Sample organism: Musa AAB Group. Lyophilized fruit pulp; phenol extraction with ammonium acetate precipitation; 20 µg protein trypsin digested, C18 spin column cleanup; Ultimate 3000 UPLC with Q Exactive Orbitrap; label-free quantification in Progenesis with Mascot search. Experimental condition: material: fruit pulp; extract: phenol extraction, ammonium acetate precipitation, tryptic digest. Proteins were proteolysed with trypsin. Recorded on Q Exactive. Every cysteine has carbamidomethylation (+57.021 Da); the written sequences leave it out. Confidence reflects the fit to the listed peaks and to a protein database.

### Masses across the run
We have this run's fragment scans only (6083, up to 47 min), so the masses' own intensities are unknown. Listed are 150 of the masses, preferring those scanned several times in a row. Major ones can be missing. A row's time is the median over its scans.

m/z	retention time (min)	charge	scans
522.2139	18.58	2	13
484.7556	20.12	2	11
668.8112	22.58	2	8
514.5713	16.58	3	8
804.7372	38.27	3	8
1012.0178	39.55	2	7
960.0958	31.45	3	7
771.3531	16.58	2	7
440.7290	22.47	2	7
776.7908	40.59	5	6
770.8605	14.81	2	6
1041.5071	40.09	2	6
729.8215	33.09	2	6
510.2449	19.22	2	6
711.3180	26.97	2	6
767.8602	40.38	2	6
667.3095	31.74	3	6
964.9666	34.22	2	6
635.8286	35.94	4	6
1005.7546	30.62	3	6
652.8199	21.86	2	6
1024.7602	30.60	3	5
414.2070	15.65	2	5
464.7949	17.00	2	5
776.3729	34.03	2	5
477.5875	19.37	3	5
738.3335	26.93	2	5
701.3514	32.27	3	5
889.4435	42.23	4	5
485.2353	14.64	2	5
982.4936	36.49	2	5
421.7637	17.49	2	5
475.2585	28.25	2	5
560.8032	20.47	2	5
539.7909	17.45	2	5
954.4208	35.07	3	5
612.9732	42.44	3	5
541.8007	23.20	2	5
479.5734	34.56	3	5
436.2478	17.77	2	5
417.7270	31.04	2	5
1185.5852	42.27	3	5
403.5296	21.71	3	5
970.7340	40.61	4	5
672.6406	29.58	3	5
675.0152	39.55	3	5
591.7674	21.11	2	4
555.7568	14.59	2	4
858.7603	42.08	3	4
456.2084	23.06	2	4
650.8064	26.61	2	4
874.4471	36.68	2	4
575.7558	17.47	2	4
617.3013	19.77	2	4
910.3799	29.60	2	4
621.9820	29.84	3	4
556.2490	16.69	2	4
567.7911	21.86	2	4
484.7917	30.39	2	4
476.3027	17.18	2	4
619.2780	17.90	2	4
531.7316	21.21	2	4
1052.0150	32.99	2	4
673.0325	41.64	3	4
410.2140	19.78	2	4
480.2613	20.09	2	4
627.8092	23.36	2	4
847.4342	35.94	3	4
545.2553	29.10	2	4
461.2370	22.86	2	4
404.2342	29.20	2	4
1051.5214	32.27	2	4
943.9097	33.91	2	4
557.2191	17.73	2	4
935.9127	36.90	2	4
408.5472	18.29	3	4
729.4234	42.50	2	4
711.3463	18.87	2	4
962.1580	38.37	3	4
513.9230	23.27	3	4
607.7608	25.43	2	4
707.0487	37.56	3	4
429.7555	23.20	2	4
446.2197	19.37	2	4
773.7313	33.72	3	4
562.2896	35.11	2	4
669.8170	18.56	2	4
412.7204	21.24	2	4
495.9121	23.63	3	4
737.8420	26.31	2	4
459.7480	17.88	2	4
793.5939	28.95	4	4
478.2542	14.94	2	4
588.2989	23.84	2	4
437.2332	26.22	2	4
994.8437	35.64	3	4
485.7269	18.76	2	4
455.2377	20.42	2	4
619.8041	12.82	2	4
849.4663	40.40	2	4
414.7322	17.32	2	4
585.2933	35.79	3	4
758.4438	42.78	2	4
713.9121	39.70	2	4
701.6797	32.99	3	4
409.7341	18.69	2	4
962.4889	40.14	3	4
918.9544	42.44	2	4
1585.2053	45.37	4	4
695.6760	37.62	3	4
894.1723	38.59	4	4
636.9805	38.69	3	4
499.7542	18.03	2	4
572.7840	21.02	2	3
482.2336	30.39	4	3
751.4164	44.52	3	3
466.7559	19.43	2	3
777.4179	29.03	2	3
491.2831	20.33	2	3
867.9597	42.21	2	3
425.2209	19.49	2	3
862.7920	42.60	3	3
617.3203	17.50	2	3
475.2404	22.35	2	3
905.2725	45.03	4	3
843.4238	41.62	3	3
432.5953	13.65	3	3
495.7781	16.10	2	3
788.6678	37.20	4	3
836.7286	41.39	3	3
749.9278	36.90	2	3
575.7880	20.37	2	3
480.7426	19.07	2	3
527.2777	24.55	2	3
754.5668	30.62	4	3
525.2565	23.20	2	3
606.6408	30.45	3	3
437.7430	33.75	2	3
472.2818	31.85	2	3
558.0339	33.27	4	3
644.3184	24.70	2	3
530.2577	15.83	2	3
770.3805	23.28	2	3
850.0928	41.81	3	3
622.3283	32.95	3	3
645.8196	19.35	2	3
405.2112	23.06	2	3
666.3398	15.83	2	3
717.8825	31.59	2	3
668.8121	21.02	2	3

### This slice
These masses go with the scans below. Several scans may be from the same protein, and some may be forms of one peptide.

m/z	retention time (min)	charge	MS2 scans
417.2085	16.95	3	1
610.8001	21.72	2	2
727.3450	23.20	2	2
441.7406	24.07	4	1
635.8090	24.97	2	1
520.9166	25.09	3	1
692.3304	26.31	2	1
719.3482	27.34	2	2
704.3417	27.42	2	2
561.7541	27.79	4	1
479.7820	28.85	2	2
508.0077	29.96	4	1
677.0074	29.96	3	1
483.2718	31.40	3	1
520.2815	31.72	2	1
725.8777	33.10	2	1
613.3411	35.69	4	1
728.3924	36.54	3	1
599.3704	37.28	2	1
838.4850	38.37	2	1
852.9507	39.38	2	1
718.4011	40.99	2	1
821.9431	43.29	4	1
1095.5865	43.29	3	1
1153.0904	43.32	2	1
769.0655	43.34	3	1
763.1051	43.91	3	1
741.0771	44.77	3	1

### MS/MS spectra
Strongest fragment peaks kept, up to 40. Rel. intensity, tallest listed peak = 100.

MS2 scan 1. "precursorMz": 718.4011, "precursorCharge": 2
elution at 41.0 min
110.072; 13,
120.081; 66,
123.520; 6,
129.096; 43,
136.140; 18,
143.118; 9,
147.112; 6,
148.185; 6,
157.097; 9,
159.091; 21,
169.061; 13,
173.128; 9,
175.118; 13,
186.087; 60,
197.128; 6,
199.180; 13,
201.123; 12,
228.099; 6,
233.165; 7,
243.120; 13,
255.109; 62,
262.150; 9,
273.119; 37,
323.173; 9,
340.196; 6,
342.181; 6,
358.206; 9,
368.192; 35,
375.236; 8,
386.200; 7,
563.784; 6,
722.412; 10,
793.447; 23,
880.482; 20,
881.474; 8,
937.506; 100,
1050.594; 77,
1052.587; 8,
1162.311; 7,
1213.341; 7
First choice: GQSILGSAFSLLSR
Certainty: 99%
From: (wild Malaysian banana) hypothetical protein (GSMUA_128680.1, A0A8D7F734, Musa acuminata)
Explained peaks:
y1 175.12
y2 262.15
y3 375.24
y6 722.41
y7 793.45
y8 880.48
y9 937.51
y10 1050.59
b2 186.09
b3 273.12
b4 386.20
y3-NH3 358.21
b2-NH3 169.06
b3-H2O 255.11
b4-H2O 368.19
internal SI-CO 173.13
internal SI 201.12
Imm-F 120.08

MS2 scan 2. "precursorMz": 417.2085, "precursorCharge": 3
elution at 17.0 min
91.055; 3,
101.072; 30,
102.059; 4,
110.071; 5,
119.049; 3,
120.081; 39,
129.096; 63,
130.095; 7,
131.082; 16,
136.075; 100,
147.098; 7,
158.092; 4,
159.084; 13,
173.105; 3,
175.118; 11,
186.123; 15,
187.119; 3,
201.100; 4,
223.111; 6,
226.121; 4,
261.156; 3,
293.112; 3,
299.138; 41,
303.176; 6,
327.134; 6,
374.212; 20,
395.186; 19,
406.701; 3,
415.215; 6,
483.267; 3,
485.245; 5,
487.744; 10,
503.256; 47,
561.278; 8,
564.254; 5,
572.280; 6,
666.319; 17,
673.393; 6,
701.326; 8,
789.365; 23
First choice: GAFGKPQGTCAR
Certainty: 90%
From: (wild Malaysian banana) hypothetical protein (GSMUA_335300.1, A0A8D6ZI69, Musa acuminata)
Explained peaks:
y1 175.12
y5 564.25
y7 789.37
y7²⁺ 395.19
y9²⁺ 487.74
y10²⁺ 561.28
y1-NH3 158.09
a2 101.07
Imm-F 120.08

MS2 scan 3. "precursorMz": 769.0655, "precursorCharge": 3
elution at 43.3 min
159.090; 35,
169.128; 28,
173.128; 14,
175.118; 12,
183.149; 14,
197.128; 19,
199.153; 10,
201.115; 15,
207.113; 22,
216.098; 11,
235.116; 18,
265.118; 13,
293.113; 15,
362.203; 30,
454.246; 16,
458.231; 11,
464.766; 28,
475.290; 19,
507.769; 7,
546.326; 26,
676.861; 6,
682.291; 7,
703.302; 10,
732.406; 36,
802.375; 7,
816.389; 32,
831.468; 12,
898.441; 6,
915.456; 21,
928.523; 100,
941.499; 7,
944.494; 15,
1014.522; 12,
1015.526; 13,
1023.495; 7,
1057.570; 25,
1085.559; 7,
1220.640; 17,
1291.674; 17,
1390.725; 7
First choice: ISDWTNVVVAYEPVWAIGTGK
Certainty: 99%
From: Triosephosphate isomerase, cytosolic (GSMUA_02450.1, A0A804LAV6, Musa acuminata)
Explained peaks:
y4 362.20
y5 475.29
y6 546.33
y7 732.41
y8 831.47
y9 928.52
y9²⁺ 464.77
y10 1057.57
y11 1220.64
y12 1291.67
y13 1390.73
b7 816.39
b8 915.46
b9 1014.52
b10 1085.56
b8-NH3 898.44
a2 173.13
internal PV 197.13
internal TN 216.10
internal YE-CO 265.12
internal YE 293.11
internal PVWA 454.25
Imm-W 159.09
b9+i 1015.53

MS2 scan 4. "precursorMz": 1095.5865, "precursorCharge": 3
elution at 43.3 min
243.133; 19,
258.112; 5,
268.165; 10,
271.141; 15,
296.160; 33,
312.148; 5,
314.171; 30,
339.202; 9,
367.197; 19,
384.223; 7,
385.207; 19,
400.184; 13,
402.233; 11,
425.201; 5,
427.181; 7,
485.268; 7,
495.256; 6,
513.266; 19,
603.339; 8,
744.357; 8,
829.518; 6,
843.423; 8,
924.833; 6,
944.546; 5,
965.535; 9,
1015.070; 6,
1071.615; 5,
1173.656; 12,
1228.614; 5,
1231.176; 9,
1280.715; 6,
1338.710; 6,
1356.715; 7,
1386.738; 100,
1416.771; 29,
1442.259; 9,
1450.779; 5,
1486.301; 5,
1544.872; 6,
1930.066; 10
First choice: ELAAQPDVDGFLVGGASLKPEFVDIINAATVK
Certainty: 90%
From: Triosephosphate isomerase, cytosolic (GSMUA_02450.1, A0A804LAV6, Musa acuminata)
Explained peaks:
y6 603.34
y8 829.52
y9 944.55
y13 1416.77
y14 1544.87
y19 1930.07
y19²⁺ 965.54
y20²⁺ 1015.07
y21²⁺ 1071.62
y23²⁺ 1173.66
y24²⁺ 1231.18
y25²⁺ 1280.72
y27²⁺ 1386.74
y28²⁺ 1450.78
y29²⁺ 1486.30
b2 243.13
b3 314.17
b4 385.21
b5 513.27
b24²⁺ 1228.61
y28-NH3²⁺ 1442.26
b3-H2O 296.16
b4-H2O 367.20
b5-H2O 495.26
internal AAQ 271.14
internal LAAQ 384.22
internal PDVD 427.18

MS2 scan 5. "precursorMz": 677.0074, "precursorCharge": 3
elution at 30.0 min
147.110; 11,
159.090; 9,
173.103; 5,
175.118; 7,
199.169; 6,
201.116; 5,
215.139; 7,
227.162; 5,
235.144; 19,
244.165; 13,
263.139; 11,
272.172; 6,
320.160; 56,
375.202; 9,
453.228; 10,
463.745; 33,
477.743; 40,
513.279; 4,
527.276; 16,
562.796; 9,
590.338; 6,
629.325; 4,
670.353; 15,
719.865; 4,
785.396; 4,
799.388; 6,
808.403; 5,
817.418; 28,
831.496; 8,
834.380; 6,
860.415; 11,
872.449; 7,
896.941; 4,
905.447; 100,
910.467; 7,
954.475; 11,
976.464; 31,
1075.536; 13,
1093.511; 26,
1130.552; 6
First choice: SSLRPEFHVAAQNCWVK
Certainty: 99%
From: Triosephosphate isomerase, cytosolic (GSMUA_02450.1, A0A804LAV6, Musa acuminata)
Explained peaks:
y1 147.11
y6 834.38
y8 976.46
y9 1075.54
b6 670.35
b7 817.42
b8 954.48
b8²⁺ 477.74
b9²⁺ 527.28
b10²⁺ 562.80
b14²⁺ 799.39
Imm-W 159.09

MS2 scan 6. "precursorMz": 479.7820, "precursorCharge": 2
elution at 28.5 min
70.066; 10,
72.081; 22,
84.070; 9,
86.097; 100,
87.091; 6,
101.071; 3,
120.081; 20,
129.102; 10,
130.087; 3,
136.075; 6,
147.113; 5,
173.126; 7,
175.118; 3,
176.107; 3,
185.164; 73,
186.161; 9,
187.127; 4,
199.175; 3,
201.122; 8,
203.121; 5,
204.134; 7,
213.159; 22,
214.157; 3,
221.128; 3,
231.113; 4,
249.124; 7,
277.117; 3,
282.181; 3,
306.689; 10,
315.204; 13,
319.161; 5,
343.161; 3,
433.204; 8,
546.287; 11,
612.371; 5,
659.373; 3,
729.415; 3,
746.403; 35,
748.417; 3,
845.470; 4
First choice: IVSILNDGK
Certainty: 99%
From: Triosephosphate isomerase, cytosolic (GSMUA_02450.1, A0A804LAV6, Musa acuminata)
Explained peaks:
y1 147.11
y2 204.13
y3 319.16
y4 433.20
y5 546.29
y6 659.37
y7 746.40
y8 845.47
b2 213.16
y1-H2O 129.10
y1-NH3 130.09
b3-H2O 282.18
a2 185.16
internal SI 201.12
internal LND 343.16
Imm-V 72.08
Imm-L/I 86.10

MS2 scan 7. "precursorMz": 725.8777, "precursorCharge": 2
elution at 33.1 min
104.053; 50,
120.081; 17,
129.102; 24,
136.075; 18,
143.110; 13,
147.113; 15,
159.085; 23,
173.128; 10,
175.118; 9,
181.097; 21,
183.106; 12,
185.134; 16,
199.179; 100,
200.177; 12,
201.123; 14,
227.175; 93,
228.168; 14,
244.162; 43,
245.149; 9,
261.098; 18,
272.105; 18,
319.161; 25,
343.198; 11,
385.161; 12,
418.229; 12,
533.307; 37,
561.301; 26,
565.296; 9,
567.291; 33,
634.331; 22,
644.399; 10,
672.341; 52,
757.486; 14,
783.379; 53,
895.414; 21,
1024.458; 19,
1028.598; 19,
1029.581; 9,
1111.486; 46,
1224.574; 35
First choice: LLLSESNEFVGDK
Certainty: 99%
From: Triosephosphate isomerase, cytosolic (GSMUA_02450.1, A0A804LAV6, Musa acuminata)
Explained peaks:
y1 147.11
y3 319.16
y4 418.23
y5 565.30
y8 895.41
y9 1024.46
y10 1111.49
y11 1224.57
b2 227.18
y1-H2O 129.10
a2 199.18
Imm-F 120.08

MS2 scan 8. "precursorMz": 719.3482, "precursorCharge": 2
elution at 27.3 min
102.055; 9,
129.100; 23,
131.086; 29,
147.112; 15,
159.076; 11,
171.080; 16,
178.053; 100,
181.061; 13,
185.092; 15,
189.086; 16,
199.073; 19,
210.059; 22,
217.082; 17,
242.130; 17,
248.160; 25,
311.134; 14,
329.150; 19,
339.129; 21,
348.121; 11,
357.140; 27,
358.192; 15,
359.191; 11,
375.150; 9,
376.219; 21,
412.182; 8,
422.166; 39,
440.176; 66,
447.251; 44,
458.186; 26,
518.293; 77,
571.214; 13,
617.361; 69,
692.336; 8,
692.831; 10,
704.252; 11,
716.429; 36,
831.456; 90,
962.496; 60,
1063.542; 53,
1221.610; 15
First choice: ESGTTMDVVAAQTK
Certainty: 99%
From: Triosephosphate isomerase, cytosolic (GSMUA_02450.1, A0A804LAV6, Musa acuminata)
Explained peaks:
y1 147.11
y2 248.16
y3 376.22
y4 447.25
y5 518.29
y6 617.36
y7 716.43
y8 831.46
y9 962.50
y10 1063.54
y12 1221.61
b2 217.08
b4 375.15
y1-H2O 129.10
y3-NH3 359.19
b2-H2O 199.07
b4-H2O 357.14
b5-H2O 458.19
b7-H2O 704.25
a1 102.06
a2 189.09
internal GT 159.08
internal TMD 348.12

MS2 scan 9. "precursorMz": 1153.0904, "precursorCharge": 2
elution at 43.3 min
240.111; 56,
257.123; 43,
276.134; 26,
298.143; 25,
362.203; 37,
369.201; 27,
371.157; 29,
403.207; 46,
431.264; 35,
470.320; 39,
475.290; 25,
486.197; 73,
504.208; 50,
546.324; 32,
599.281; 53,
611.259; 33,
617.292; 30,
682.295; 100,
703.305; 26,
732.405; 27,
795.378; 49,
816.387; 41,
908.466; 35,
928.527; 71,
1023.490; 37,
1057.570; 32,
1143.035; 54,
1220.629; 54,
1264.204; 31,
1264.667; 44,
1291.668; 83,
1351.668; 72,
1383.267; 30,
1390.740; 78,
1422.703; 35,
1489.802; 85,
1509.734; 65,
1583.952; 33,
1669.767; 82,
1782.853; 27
The same neutral mass as scan 3, at another charge and at about the same time. Shared peaks include that scan's y5, y6, y7, y9, y10, y11, y12 and y13.
First choice: ISDWTNVVVAYEPVWAIGTGK
Certainty: 90%
From: Triosephosphate isomerase, cytosolic (GSMUA_02450.1, A0A804LAV6, Musa acuminata)
Explained peaks:
y4 362.20
y5 475.29
y6 546.32
y7 732.41
y9 928.53
y10 1057.57
y11 1220.63
y12 1291.67
y13 1390.74
y14 1489.80
b7 816.39
b3-H2O 298.14

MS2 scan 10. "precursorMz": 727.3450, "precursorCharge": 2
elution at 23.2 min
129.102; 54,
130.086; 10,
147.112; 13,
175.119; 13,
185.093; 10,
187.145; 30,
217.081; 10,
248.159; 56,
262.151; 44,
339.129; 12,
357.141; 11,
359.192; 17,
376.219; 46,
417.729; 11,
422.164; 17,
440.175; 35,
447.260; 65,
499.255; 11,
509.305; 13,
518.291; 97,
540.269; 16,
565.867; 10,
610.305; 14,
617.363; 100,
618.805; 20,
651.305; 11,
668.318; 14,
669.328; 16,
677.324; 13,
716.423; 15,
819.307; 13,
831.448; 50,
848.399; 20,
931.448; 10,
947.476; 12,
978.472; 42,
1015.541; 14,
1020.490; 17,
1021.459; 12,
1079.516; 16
Relative to scan 8, the neutral mass is about 15.99 Da heavier. Shared peaks include scan 8's y1, y2, y3, y4, y5, y6, y7 and y8.
First choice: ESGTTM(ox)DVVAAQTK
Certainty: 99%
From: Triosephosphate isomerase, cytosolic (GSMUA_02450.1, A0A804LAV6, Musa acuminata)
Explained peaks:
y1 147.11
y2 248.16
y3 376.22
y4 447.26
y5 518.29
y6 617.36
y7 716.42
y8 831.45
y10²⁺ 540.27
b2 217.08
y1-H2O 129.10
y1-NH3 130.09
y3-NH3 359.19
y10-CH4SO 1015.54
y12-H2O²⁺ 610.31
b4-H2O 357.14
b8-H2O 819.31

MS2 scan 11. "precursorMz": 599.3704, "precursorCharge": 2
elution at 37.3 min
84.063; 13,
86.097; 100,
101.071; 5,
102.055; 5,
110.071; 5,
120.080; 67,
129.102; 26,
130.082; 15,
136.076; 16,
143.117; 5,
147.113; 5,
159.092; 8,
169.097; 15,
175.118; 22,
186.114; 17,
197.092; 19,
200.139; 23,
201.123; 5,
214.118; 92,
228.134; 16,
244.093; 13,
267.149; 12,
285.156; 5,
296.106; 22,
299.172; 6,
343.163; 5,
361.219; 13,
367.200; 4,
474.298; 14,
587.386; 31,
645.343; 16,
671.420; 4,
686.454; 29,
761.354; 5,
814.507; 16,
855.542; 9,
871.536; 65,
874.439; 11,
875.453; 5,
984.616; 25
First choice: VNIGQVLLSVR
Certainty: 99%
From: (wild Malaysian banana) hypothetical protein (GSMUA_335300.1, A0A8D6ZI69, Musa acuminata)
Explained peaks:
y1 175.12
y3 361.22
y4 474.30
y5 587.39
y6 686.45
y7 814.51
y8 871.54
y9 984.62
b2 214.12
b2-NH3 197.09
b4-NH3 367.20
internal NI-CO 200.14
internal LS 201.12
internal NI 228.13
internal NIG 285.16
internal IGQ 299.17
Imm-L/I 86.10
Imm-Q 101.07
Likely co-fragmented peptide: DAGVIAGLNVLR [z=2] - b3 244.09, b4 343.16, y6 671.42, y8 855.54

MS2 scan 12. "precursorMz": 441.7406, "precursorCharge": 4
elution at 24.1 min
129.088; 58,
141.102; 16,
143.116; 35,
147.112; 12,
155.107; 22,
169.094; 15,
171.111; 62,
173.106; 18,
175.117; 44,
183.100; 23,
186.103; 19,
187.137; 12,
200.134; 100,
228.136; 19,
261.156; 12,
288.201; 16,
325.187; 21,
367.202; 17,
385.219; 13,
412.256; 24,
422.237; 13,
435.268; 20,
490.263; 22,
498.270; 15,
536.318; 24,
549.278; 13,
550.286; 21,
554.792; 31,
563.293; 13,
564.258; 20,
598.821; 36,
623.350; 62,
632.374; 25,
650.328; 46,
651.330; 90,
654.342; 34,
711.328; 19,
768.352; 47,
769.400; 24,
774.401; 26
First choice: VATPAQAQEVHSELRK
Certainty: 90%
From: a variant or close relative of Triosephosphate isomerase, cytosolic (GSMUA_02450.1, A0A804LAV6, Musa acuminata)
Explained peaks:
y1 147.11
y5 632.37
y6²⁺ 385.22
y9²⁺ 563.29
y10²⁺ 598.82
y13³⁺ 498.27
b2 171.11
y8-H2O²⁺ 490.26
y9-NH3²⁺ 554.79
y11-NH3²⁺ 654.34
b5-H2O 422.24
a2 143.12

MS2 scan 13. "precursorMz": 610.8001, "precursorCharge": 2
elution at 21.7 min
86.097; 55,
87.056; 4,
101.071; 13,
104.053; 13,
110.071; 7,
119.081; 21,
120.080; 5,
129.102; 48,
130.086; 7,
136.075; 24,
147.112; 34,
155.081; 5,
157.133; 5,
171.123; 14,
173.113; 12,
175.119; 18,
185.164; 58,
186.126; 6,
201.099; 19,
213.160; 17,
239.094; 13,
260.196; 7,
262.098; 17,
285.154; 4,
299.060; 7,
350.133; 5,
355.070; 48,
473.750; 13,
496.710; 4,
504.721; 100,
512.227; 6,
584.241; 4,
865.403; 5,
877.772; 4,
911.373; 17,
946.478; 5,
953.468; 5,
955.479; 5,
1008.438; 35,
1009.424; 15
First choice: VIPGNNNSYDK
Certainty: 65%
Lower-ranked matches: anything else 35%
From: 1,4-alpha-glucan branching enzyme (GSMUA_155260.1, A0A804JEB0, Musa acuminata), if the peptide is right
Explained peaks:
y1 147.11
y4 512.23
y8 911.37
y9 1008.44
y9²⁺ 504.72
b2 213.16
y1-H2O 129.10
y1-NH3 130.09
a2 185.16
internal PG 155.08
internal PGNNNS 584.24
Imm-L/I 86.10
Imm-N 87.06
Imm-Y 136.08

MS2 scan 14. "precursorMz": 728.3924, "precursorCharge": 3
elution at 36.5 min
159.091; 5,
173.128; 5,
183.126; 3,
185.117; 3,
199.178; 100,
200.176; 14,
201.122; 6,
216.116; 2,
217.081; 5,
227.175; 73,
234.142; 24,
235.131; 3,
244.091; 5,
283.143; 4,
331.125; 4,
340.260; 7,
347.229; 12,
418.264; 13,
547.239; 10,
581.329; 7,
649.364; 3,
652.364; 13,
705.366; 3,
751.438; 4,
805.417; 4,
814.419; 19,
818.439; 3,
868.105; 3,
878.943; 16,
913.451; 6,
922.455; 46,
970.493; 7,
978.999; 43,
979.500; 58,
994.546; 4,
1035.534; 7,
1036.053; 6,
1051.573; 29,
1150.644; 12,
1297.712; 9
Against scan 7, the neutral mass is about 732.41 Da heavier. The peaks in common include that scan's b2. Moved by the same mass: that scan's y3 to 1051.57 (y10 here), y4 to 1150.64 (y11 here), y5 to 1297.71 (y12 here).
First choice: LLLSESNEFVGDKVAYALSK
Certainty: 99%
From: Triosephosphate isomerase, cytosolic (GSMUA_02450.1, A0A804LAV6, Musa acuminata)
Explained peaks:
y2 234.14
y3 347.23
y4 418.26
y5 581.33
y6 652.36
y7 751.44
y9 994.55
y10 1051.57
y11 1150.64
y12 1297.71
y12²⁺ 649.36
y15²⁺ 814.42
y16²⁺ 878.94
y17²⁺ 922.46
y18²⁺ 979.00
y19²⁺ 1035.53
b2 227.18
b3 340.26
y4-NH3²⁺ 201.12
y13-NH3²⁺ 705.37
y15-H2O²⁺ 805.42
y17-H2O²⁺ 913.45
y18-NH3²⁺ 970.49
a2 199.18
internal SE 217.08
internal NE 244.09
internal ESN 331.13
y18²⁺+i 979.50

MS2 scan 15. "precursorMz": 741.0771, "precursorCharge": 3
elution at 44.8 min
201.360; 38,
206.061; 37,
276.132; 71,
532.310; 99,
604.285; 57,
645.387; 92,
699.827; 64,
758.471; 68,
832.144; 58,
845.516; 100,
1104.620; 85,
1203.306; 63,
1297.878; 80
First choice: ADVSTIALGFAASTASIILGGGTK
Certainty: 60%
Lower-ranked matches: anything else 40%
From: ATP-dependent Clp protease proteolytic subunit (GSMUA_149250.1, A0A804JC16, Musa acuminata), if the peptide is right
Explained peaks:
y6 532.31
y7 645.39
y8 758.47
y9 845.52
y12 1104.62
internal GFA 276.13

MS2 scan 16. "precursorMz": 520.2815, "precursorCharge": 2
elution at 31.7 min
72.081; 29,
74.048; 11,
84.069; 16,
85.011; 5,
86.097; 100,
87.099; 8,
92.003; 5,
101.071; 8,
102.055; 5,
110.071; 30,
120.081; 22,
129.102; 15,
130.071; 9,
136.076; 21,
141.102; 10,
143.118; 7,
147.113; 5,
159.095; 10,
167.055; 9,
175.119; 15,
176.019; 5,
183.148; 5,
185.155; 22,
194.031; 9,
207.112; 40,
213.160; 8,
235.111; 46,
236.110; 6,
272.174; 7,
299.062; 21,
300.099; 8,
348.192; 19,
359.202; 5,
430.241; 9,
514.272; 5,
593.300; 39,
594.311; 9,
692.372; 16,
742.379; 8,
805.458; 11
First choice: SFLVYAPSR
Certainty: 99%
From: 1,4-alpha-glucan branching enzyme (GSMUA_155260.1, A0A804JEB0, Musa acuminata)
Explained peaks:
y1 175.12
y3 359.20
y4 430.24
y5 593.30
y6 692.37
y7 805.46
b2 235.11
b3 348.19
a2 207.11
internal LV 213.16
Imm-V 72.08
Imm-L/I 86.10
Imm-F 120.08
Imm-Y 136.08
Imm-L/I+i 87.10

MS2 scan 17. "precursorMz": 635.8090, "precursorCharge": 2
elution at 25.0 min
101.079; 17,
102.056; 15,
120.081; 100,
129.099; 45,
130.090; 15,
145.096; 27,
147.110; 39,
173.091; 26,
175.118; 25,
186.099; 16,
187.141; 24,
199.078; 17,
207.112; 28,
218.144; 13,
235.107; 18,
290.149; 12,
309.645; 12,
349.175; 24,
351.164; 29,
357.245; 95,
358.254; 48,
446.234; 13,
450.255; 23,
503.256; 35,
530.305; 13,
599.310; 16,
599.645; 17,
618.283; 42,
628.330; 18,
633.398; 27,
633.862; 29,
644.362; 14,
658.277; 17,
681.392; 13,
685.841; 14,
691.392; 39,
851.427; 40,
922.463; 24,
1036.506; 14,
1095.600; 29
First choice: FSNACGAITTTK
Certainty: 99%
From: a variant or close relative of fructokinase (GSMUA_16970.1, A0A804L5P3, Musa acuminata)
Explained peaks:
y1 147.11
y4 450.26
y7 691.39
y8 851.43
y9 922.46
y10 1036.51
b2 235.11
a2 207.11
Imm-F 120.08

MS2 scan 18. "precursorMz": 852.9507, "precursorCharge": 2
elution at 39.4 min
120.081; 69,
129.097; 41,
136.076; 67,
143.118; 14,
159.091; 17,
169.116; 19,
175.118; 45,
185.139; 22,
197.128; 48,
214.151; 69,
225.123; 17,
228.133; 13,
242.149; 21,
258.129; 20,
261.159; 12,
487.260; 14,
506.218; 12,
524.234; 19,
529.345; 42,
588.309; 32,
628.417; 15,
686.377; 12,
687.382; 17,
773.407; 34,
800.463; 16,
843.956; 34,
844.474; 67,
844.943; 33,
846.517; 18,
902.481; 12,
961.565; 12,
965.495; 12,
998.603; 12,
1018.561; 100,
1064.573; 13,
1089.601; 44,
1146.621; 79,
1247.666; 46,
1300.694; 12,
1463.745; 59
First choice: QIDTTGAGDAFVGALLR
Certainty: 99%
From: fructokinase (GSMUA_16970.1, A0A804L5P3, Musa acuminata)
Explained peaks:
y1 175.12
y5 529.35
y6 628.42
y8 846.52
y10 1018.56
y11 1089.60
y12 1146.62
y13 1247.67
y15 1463.75
b2 242.15
b2-NH3 225.12
a2 214.15
internal VGA 228.13
Imm-F 120.08

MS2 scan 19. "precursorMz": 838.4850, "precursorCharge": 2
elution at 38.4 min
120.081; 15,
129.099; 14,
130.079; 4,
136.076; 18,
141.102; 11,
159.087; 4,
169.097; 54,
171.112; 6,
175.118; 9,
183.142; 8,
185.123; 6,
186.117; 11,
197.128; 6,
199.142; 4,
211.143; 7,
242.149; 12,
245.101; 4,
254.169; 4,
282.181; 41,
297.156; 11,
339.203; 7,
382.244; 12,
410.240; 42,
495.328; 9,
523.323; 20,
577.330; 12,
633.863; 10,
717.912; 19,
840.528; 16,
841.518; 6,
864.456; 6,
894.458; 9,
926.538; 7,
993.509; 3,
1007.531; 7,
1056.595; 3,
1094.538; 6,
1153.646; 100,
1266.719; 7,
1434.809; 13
First choice: GAIPALPSEPAAVELLK
Certainty: 90%
From: fructokinase (GSMUA_159940.1, A0A804JG09, Musa acuminata)
Explained peaks:
y8 840.53
y10 1056.60
y11 1153.65
y11²⁺ 577.33
y12 1266.72
y12²⁺ 633.86
y14 1434.81
y14²⁺ 717.91
b3 242.15
b4 339.20
b5 410.24
b6 523.32
a5 382.24
a6 495.33
internal PA-CO 141.10
internal PA 169.10
internal AV 171.11
internal IP 211.14
internal AIP 282.18

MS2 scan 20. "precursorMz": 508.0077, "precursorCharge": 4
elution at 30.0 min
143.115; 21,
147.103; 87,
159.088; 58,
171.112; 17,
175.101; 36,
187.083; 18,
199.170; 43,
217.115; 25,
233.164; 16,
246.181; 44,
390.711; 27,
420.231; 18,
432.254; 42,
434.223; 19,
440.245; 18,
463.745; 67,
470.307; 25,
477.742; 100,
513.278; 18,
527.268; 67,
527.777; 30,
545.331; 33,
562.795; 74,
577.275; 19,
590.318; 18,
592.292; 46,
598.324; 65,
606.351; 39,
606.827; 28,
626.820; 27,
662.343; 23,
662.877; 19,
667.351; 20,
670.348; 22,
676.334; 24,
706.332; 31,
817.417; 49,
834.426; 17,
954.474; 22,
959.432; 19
Same neutral mass as scan 5, at another charge and at about the same time. Recurring here: that scan's b6, b7, b8, b8²⁺, b9²⁺ and b10²⁺.
First choice: SSLRPEFHVAAQNCWVK
Certainty: 99%
From: Triosephosphate isomerase, cytosolic (GSMUA_02450.1, A0A804LAV6, Musa acuminata)
Explained peaks:
y2 246.18
y3 432.25
y4 592.29
y5 706.33
b6 670.35
b7 817.42
b8 954.47
b8²⁺ 477.74
b9²⁺ 527.27
b10²⁺ 562.80
b12²⁺ 662.34
y8-NH3 959.43
internal VA 171.11

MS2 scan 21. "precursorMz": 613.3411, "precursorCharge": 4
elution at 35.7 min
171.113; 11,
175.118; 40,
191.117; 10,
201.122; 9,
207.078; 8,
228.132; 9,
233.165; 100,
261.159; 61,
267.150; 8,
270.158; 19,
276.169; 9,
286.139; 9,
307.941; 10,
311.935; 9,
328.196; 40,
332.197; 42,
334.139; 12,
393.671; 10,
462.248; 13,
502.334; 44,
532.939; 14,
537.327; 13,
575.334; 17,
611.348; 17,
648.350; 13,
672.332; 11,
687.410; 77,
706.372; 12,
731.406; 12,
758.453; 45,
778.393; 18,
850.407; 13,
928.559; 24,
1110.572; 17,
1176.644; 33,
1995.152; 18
First choice: LFAVDPEGSKHEVIGLAGQTLLR
Certainty: 90%
From: (wild Malaysian banana) hypothetical protein (GSMUA_279940.1, A0A804J9C9, Musa acuminata)
Explained peaks:
y1 175.12
y4 502.33
y6 687.41
y7 758.45
y9 928.56
b2 261.16
b3 332.20
a2 233.17
internal AV 171.11
internal AVD 286.14

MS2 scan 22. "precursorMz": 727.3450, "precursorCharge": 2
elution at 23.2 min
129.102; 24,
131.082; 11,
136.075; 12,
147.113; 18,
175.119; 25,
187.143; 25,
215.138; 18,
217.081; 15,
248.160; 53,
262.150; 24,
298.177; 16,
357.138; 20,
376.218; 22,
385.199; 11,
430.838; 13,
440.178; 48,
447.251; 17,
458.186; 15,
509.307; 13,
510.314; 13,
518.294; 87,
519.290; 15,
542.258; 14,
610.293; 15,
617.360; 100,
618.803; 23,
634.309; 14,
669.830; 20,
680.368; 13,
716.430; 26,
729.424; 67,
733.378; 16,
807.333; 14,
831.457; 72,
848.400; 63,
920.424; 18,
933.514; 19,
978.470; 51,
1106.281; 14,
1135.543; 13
The same precursor as scan 10 and at about the same time. Recurring here: that scan's y1, y2, y3, y4, y5, y6, y7 and y8.
First choice: ESGTTM(ox)DVVAAQTK
Certainty: 99%
From: Triosephosphate isomerase, cytosolic (GSMUA_02450.1, A0A804LAV6, Musa acuminata)
Explained peaks:
y1 147.11
y2 248.16
y3 376.22
y4 447.25
y5 518.29
y6 617.36
y7 716.43
y8 831.46
b2 217.08
y1-H2O 129.10
b4-H2O 357.14
b5-H2O 458.19

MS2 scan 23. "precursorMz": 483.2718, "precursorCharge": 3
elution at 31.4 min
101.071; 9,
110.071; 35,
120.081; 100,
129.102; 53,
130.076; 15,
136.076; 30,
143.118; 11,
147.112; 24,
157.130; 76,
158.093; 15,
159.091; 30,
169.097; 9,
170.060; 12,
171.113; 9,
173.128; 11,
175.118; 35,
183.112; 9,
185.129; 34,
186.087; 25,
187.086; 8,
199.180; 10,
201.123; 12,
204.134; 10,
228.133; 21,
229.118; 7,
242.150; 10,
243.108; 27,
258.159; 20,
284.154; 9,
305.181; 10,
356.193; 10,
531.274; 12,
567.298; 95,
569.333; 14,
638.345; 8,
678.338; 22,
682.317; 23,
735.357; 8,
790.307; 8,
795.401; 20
First choice: ALINAGLIDPASHR
Certainty: 90%
From: (wild Malaysian banana) hypothetical protein (GSMUA_279940.1, A0A804J9C9, Musa acuminata)
Explained peaks:
y1 175.12
y5 567.30
y5²⁺ 284.15
y6 682.32
y7 795.40
b2 185.13
y1-NH3 158.09
internal AGL 242.15
internal NAG 243.11
internal INAG 356.19
Imm-H 110.07

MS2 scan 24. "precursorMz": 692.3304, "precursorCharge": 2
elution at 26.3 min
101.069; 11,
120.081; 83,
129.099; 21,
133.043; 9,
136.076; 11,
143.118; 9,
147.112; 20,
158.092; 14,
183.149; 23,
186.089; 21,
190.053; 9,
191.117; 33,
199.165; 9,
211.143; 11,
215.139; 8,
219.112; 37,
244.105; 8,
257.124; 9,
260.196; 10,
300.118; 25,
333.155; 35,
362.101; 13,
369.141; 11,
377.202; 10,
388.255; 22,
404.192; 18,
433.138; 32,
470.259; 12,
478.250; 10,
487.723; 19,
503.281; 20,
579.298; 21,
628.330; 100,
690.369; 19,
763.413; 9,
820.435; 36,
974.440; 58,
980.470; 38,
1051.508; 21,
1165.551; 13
First choice: FANACGAITTTEK
Certainty: 99%
From: a variant or close relative of fructokinase (GSMUA_16970.1, A0A804L5P3, Musa acuminata)
Explained peaks:
y1 147.11
y3 377.20
y4 478.25
y5 579.30
y7 763.41
y8 820.44
y9 980.47
y10 1051.51
y11 1165.55
b2 219.11
b3 333.16
b4 404.19
a2 191.12
internal IT 215.14
internal ANA 257.12
Imm-F 120.08
Imm-C(cam) 133.04

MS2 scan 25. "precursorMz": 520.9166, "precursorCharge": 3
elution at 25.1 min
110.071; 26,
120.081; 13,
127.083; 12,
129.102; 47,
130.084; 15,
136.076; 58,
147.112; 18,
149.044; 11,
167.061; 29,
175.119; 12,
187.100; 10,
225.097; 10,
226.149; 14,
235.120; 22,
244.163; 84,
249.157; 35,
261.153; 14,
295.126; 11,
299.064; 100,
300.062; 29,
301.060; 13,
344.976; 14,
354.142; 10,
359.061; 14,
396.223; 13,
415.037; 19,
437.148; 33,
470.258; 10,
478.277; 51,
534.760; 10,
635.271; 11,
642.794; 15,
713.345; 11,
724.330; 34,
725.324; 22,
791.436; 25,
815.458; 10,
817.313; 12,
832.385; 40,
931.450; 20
First choice: IYESHVGMSSPEPK
Certainty: 99%
From: 1,4-alpha-glucan branching enzyme (GSMUA_155260.1, A0A804JEB0, Musa acuminata)
Explained peaks:
y1 147.11
y2 244.16
y4 470.26
y8 832.39
y9 931.45
y10²⁺ 534.76
y12²⁺ 642.79
y13²⁺ 724.33
y1-H2O 129.10
a2 249.16
internal ESH 354.14
Imm-H 110.07
Imm-Y 136.08

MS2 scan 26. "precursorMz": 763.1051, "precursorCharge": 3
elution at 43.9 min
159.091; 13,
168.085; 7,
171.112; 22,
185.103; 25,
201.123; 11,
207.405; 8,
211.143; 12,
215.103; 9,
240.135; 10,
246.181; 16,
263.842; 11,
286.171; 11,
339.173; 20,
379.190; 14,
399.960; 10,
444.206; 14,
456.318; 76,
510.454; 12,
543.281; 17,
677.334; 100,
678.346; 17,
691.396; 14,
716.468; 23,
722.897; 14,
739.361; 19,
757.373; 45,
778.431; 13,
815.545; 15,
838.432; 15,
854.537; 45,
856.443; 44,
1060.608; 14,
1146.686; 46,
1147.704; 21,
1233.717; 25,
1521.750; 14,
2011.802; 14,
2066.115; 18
First choice: VASADVVDVVVSPSFVFLPLVK
Certainty: 99%
From: Triosephosphate isomerase, cytosolic (GSMUA_02450.1, A0A804LAV6, Musa acuminata)
Explained peaks:
y2 246.18
y4 456.32
y6 716.47
y7 815.55
y10 1146.69
y11 1233.72
b2 171.11
b5 444.21
b6 543.28
b8 757.37
b9 856.44
b3-H2O 240.14
b8-H2O 739.36
b9-H2O 838.43
internal LP 211.14
internal DV 215.10

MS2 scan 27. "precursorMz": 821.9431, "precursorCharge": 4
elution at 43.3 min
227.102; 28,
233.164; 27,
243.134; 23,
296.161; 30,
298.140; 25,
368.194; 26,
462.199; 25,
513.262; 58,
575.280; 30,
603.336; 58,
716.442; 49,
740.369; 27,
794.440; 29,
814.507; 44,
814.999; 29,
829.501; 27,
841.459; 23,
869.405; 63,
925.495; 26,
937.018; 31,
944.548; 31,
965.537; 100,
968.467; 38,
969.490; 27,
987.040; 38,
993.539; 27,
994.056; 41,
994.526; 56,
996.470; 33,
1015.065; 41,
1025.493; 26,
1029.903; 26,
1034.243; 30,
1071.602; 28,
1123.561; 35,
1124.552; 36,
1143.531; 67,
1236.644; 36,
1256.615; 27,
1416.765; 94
The same neutral mass as scan 4, in a different charge state and at about the same time. Shared peaks include that scan's b5, y6, y8, y9, y13, y19²⁺, y20²⁺ and y21²⁺.
First choice: ELAAQPDVDGFLVGGASLKPEFVDIINAATVK
Certainty: 90%
From: Triosephosphate isomerase, cytosolic (GSMUA_02450.1, A0A804LAV6, Musa acuminata)
Explained peaks:
y6 603.34
y7 716.44
y8 829.50
y9 944.55
y13 1416.77
y18²⁺ 937.02
y19²⁺ 965.54
y20²⁺ 1015.07
y21²⁺ 1071.60
b2 243.13
b5 513.26
b10 996.47
b11 1143.53
b12 1256.62
b3-H2O 296.16
a10 968.47
internal PE 227.10
internal AAQP 368.19

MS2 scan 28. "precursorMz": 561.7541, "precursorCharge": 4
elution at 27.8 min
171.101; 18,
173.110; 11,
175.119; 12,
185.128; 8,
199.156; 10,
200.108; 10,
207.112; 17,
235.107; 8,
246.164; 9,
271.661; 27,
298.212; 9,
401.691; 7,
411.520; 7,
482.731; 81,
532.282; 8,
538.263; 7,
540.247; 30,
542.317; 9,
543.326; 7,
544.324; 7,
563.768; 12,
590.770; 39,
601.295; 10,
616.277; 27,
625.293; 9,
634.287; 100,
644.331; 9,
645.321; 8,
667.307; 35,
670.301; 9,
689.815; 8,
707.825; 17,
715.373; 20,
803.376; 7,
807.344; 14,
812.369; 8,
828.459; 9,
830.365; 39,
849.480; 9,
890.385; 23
First choice: IDHTAEYFSTDGSYDNRPR
Certainty: 99%
From: 1,4-alpha-glucan branching enzyme (GSMUA_155260.1, A0A804JEB0, Musa acuminata)
Explained peaks:
y1 175.12
y4 542.32
y4²⁺ 271.66
y8²⁺ 482.73
y9²⁺ 540.25
y10²⁺ 590.77
y11²⁺ 634.29
y12²⁺ 707.83
b5 538.26
b6 667.31
b7 830.37
y6-NH3 803.38
internal FS-CO 207.11
internal FS 235.11

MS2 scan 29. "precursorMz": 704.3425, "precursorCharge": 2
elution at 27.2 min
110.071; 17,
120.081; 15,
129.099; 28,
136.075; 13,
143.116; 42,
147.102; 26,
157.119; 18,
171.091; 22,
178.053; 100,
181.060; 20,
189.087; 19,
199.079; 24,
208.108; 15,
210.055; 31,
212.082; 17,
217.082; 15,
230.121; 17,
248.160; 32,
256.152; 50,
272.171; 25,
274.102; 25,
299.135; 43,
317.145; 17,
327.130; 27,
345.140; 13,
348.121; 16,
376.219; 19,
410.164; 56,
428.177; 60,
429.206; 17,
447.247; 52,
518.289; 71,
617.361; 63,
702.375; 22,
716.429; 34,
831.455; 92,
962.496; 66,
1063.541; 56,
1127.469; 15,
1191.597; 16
First choice: ESGATMDVVAAQTK
Certainty: 99%
From: a variant or close relative of Triosephosphate isomerase, cytosolic (GSMUA_02450.1, A0A804LAV6, Musa acuminata)
Explained peaks:
y2 248.16
y3 376.22
y5 518.29
y6 617.36
y7 716.43
y8 831.46
y9 962.50
y10 1063.54
y12 1191.60
b2 217.08
b3 274.10
b4 345.14
b4-H2O 327.13
b5-H2O 428.18
a2 189.09
a4 317.15
internal TMD 348.12

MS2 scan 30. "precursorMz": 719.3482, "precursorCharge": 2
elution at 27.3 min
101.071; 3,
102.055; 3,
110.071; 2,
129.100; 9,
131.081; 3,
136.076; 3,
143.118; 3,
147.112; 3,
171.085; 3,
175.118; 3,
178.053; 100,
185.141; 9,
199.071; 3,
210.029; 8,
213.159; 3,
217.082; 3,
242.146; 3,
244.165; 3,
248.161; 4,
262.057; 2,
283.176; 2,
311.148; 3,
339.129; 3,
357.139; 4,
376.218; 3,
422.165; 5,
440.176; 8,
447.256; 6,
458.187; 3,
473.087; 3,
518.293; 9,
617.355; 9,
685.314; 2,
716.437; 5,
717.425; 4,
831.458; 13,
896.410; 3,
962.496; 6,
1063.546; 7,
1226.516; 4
The same precursor as scan 8 and at about the same time. Recurring here: scan 8's y1, y2, y3, y4, y5, y8, y9 and y10.
First choice: ESGTTMDVVAAQTK
Certainty: 99%
From: Triosephosphate isomerase, cytosolic (GSMUA_02450.1, A0A804LAV6, Musa acuminata)
Explained peaks:
y1 147.11
y2 248.16
y3 376.22
y4 447.26
y5 518.29
y8 831.46
y9 962.50
y10 1063.55
b2 217.08
b2-H2O 199.07
b4-H2O 357.14
b5-H2O 458.19
a1 102.06
Imm-Q 101.07

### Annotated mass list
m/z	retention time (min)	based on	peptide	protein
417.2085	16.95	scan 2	GAFGKPQGTCAR	(wild Malaysian banana) hypothetical protein (A0A8D6ZI69)
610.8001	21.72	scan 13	VIPGNNNSYDK (uncertain)	1,4-alpha-glucan branching enzyme (A0A804JEB0), if the peptide is right
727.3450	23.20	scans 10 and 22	ESGTTM(ox)DVVAAQTK	Triosephosphate isomerase, cytosolic (A0A804LAV6)
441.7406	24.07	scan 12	VATPAQAQEVHSELRK	a variant or close relative of Triosephosphate isomerase, cytosolic (A0A804LAV6)
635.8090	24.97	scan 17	FSNACGAITTTK	a variant or close relative of fructokinase (A0A804L5P3)
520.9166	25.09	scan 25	IYESHVGMSSPEPK	1,4-alpha-glucan branching enzyme (A0A804JEB0)
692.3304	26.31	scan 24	FANACGAITTTEK	a variant or close relative of fructokinase (A0A804L5P3)
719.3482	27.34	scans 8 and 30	ESGTTMDVVAAQTK	Triosephosphate isomerase, cytosolic (A0A804LAV6)
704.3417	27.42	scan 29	ESGATMDVVAAQTK	a variant or close relative of Triosephosphate isomerase, cytosolic (A0A804LAV6)
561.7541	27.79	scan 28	IDHTAEYFSTDGSYDNRPR	1,4-alpha-glucan branching enzyme (A0A804JEB0)
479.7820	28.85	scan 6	IVSILNDGK	Triosephosphate isomerase, cytosolic (A0A804LAV6)
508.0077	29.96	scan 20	SSLRPEFHVAAQNCWVK	Triosephosphate isomerase, cytosolic (A0A804LAV6)
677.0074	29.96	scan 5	SSLRPEFHVAAQNCWVK	Triosephosphate isomerase, cytosolic (A0A804LAV6)
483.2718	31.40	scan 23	ALINAGLIDPASHR	(wild Malaysian banana) hypothetical protein (A0A804J9C9)
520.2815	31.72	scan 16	SFLVYAPSR	1,4-alpha-glucan branching enzyme (A0A804JEB0)
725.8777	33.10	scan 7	LLLSESNEFVGDK	Triosephosphate isomerase, cytosolic (A0A804LAV6)
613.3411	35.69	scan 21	LFAVDPEGSKHEVIGLAGQTLLR	(wild Malaysian banana) hypothetical protein (A0A804J9C9)
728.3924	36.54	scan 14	LLLSESNEFVGDKVAYALSK	Triosephosphate isomerase, cytosolic (A0A804LAV6)
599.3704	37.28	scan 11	VNIGQVLLSVR	(wild Malaysian banana) hypothetical protein (A0A8D6ZI69)
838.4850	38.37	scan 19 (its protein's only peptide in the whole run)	GAIPALPSEPAAVELLK	fructokinase (A0A804JG09) (rests on one peptide)
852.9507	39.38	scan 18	QIDTTGAGDAFVGALLR	fructokinase (A0A804L5P3)
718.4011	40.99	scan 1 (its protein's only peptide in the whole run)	GQSILGSAFSLLSR	(wild Malaysian banana) hypothetical protein (A0A8D7F734) (rests on one peptide)
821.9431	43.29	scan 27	ELAAQPDVDGFLVGGASLKPEFVDIINAATVK	Triosephosphate isomerase, cytosolic (A0A804LAV6)
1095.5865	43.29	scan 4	ELAAQPDVDGFLVGGASLKPEFVDIINAATVK	Triosephosphate isomerase, cytosolic (A0A804LAV6)
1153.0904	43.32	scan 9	ISDWTNVVVAYEPVWAIGTGK	Triosephosphate isomerase, cytosolic (A0A804LAV6)
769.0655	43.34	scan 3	ISDWTNVVVAYEPVWAIGTGK	Triosephosphate isomerase, cytosolic (A0A804LAV6)
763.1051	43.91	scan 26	VASADVVDVVVSPSFVFLPLVK	Triosephosphate isomerase, cytosolic (A0A804LAV6)
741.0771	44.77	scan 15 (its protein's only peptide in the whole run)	ADVSTIALGFAASTASIILGGGTK (uncertain)	ATP-dependent Clp protease proteolytic subunit (A0A804JC16), if the peptide is right (rests on one peptide)

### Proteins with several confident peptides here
- Scans 2 and 11: 2 peptides of (wild Malaysian banana) hypothetical protein (GSMUA_335300.1, A0A8D6ZI69, Musa acuminata). These scans cover residues 136-158 of its 227 residues.
- Scans 3, 4, 5, 6, 7, 8, 9, 10, 12, 14, 20, 22, 26, 27, 29 and 30: 10 peptides of Triosephosphate isomerase, cytosolic (GSMUA_02450.1, A0A804LAV6, Musa acuminata) or of its close relatives.
- Scans 16, 25 and 28: 3 peptides of 1,4-alpha-glucan branching enzyme (GSMUA_155260.1, A0A804JEB0, Musa acuminata). These scans cover residues 323-336 and 796-823 of its 833 residues. Scan 13 may belong here too.
- Scans 17, 18 and 24: 3 peptides of fructokinase (GSMUA_16970.1, A0A804L5P3, Musa acuminata) or of its close relatives.
- Scans 21 and 23: 2 peptides of (wild Malaysian banana) hypothetical protein (GSMUA_279940.1, A0A804J9C9, Musa acuminata). These scans cover residues 50-86 of its 161 residues.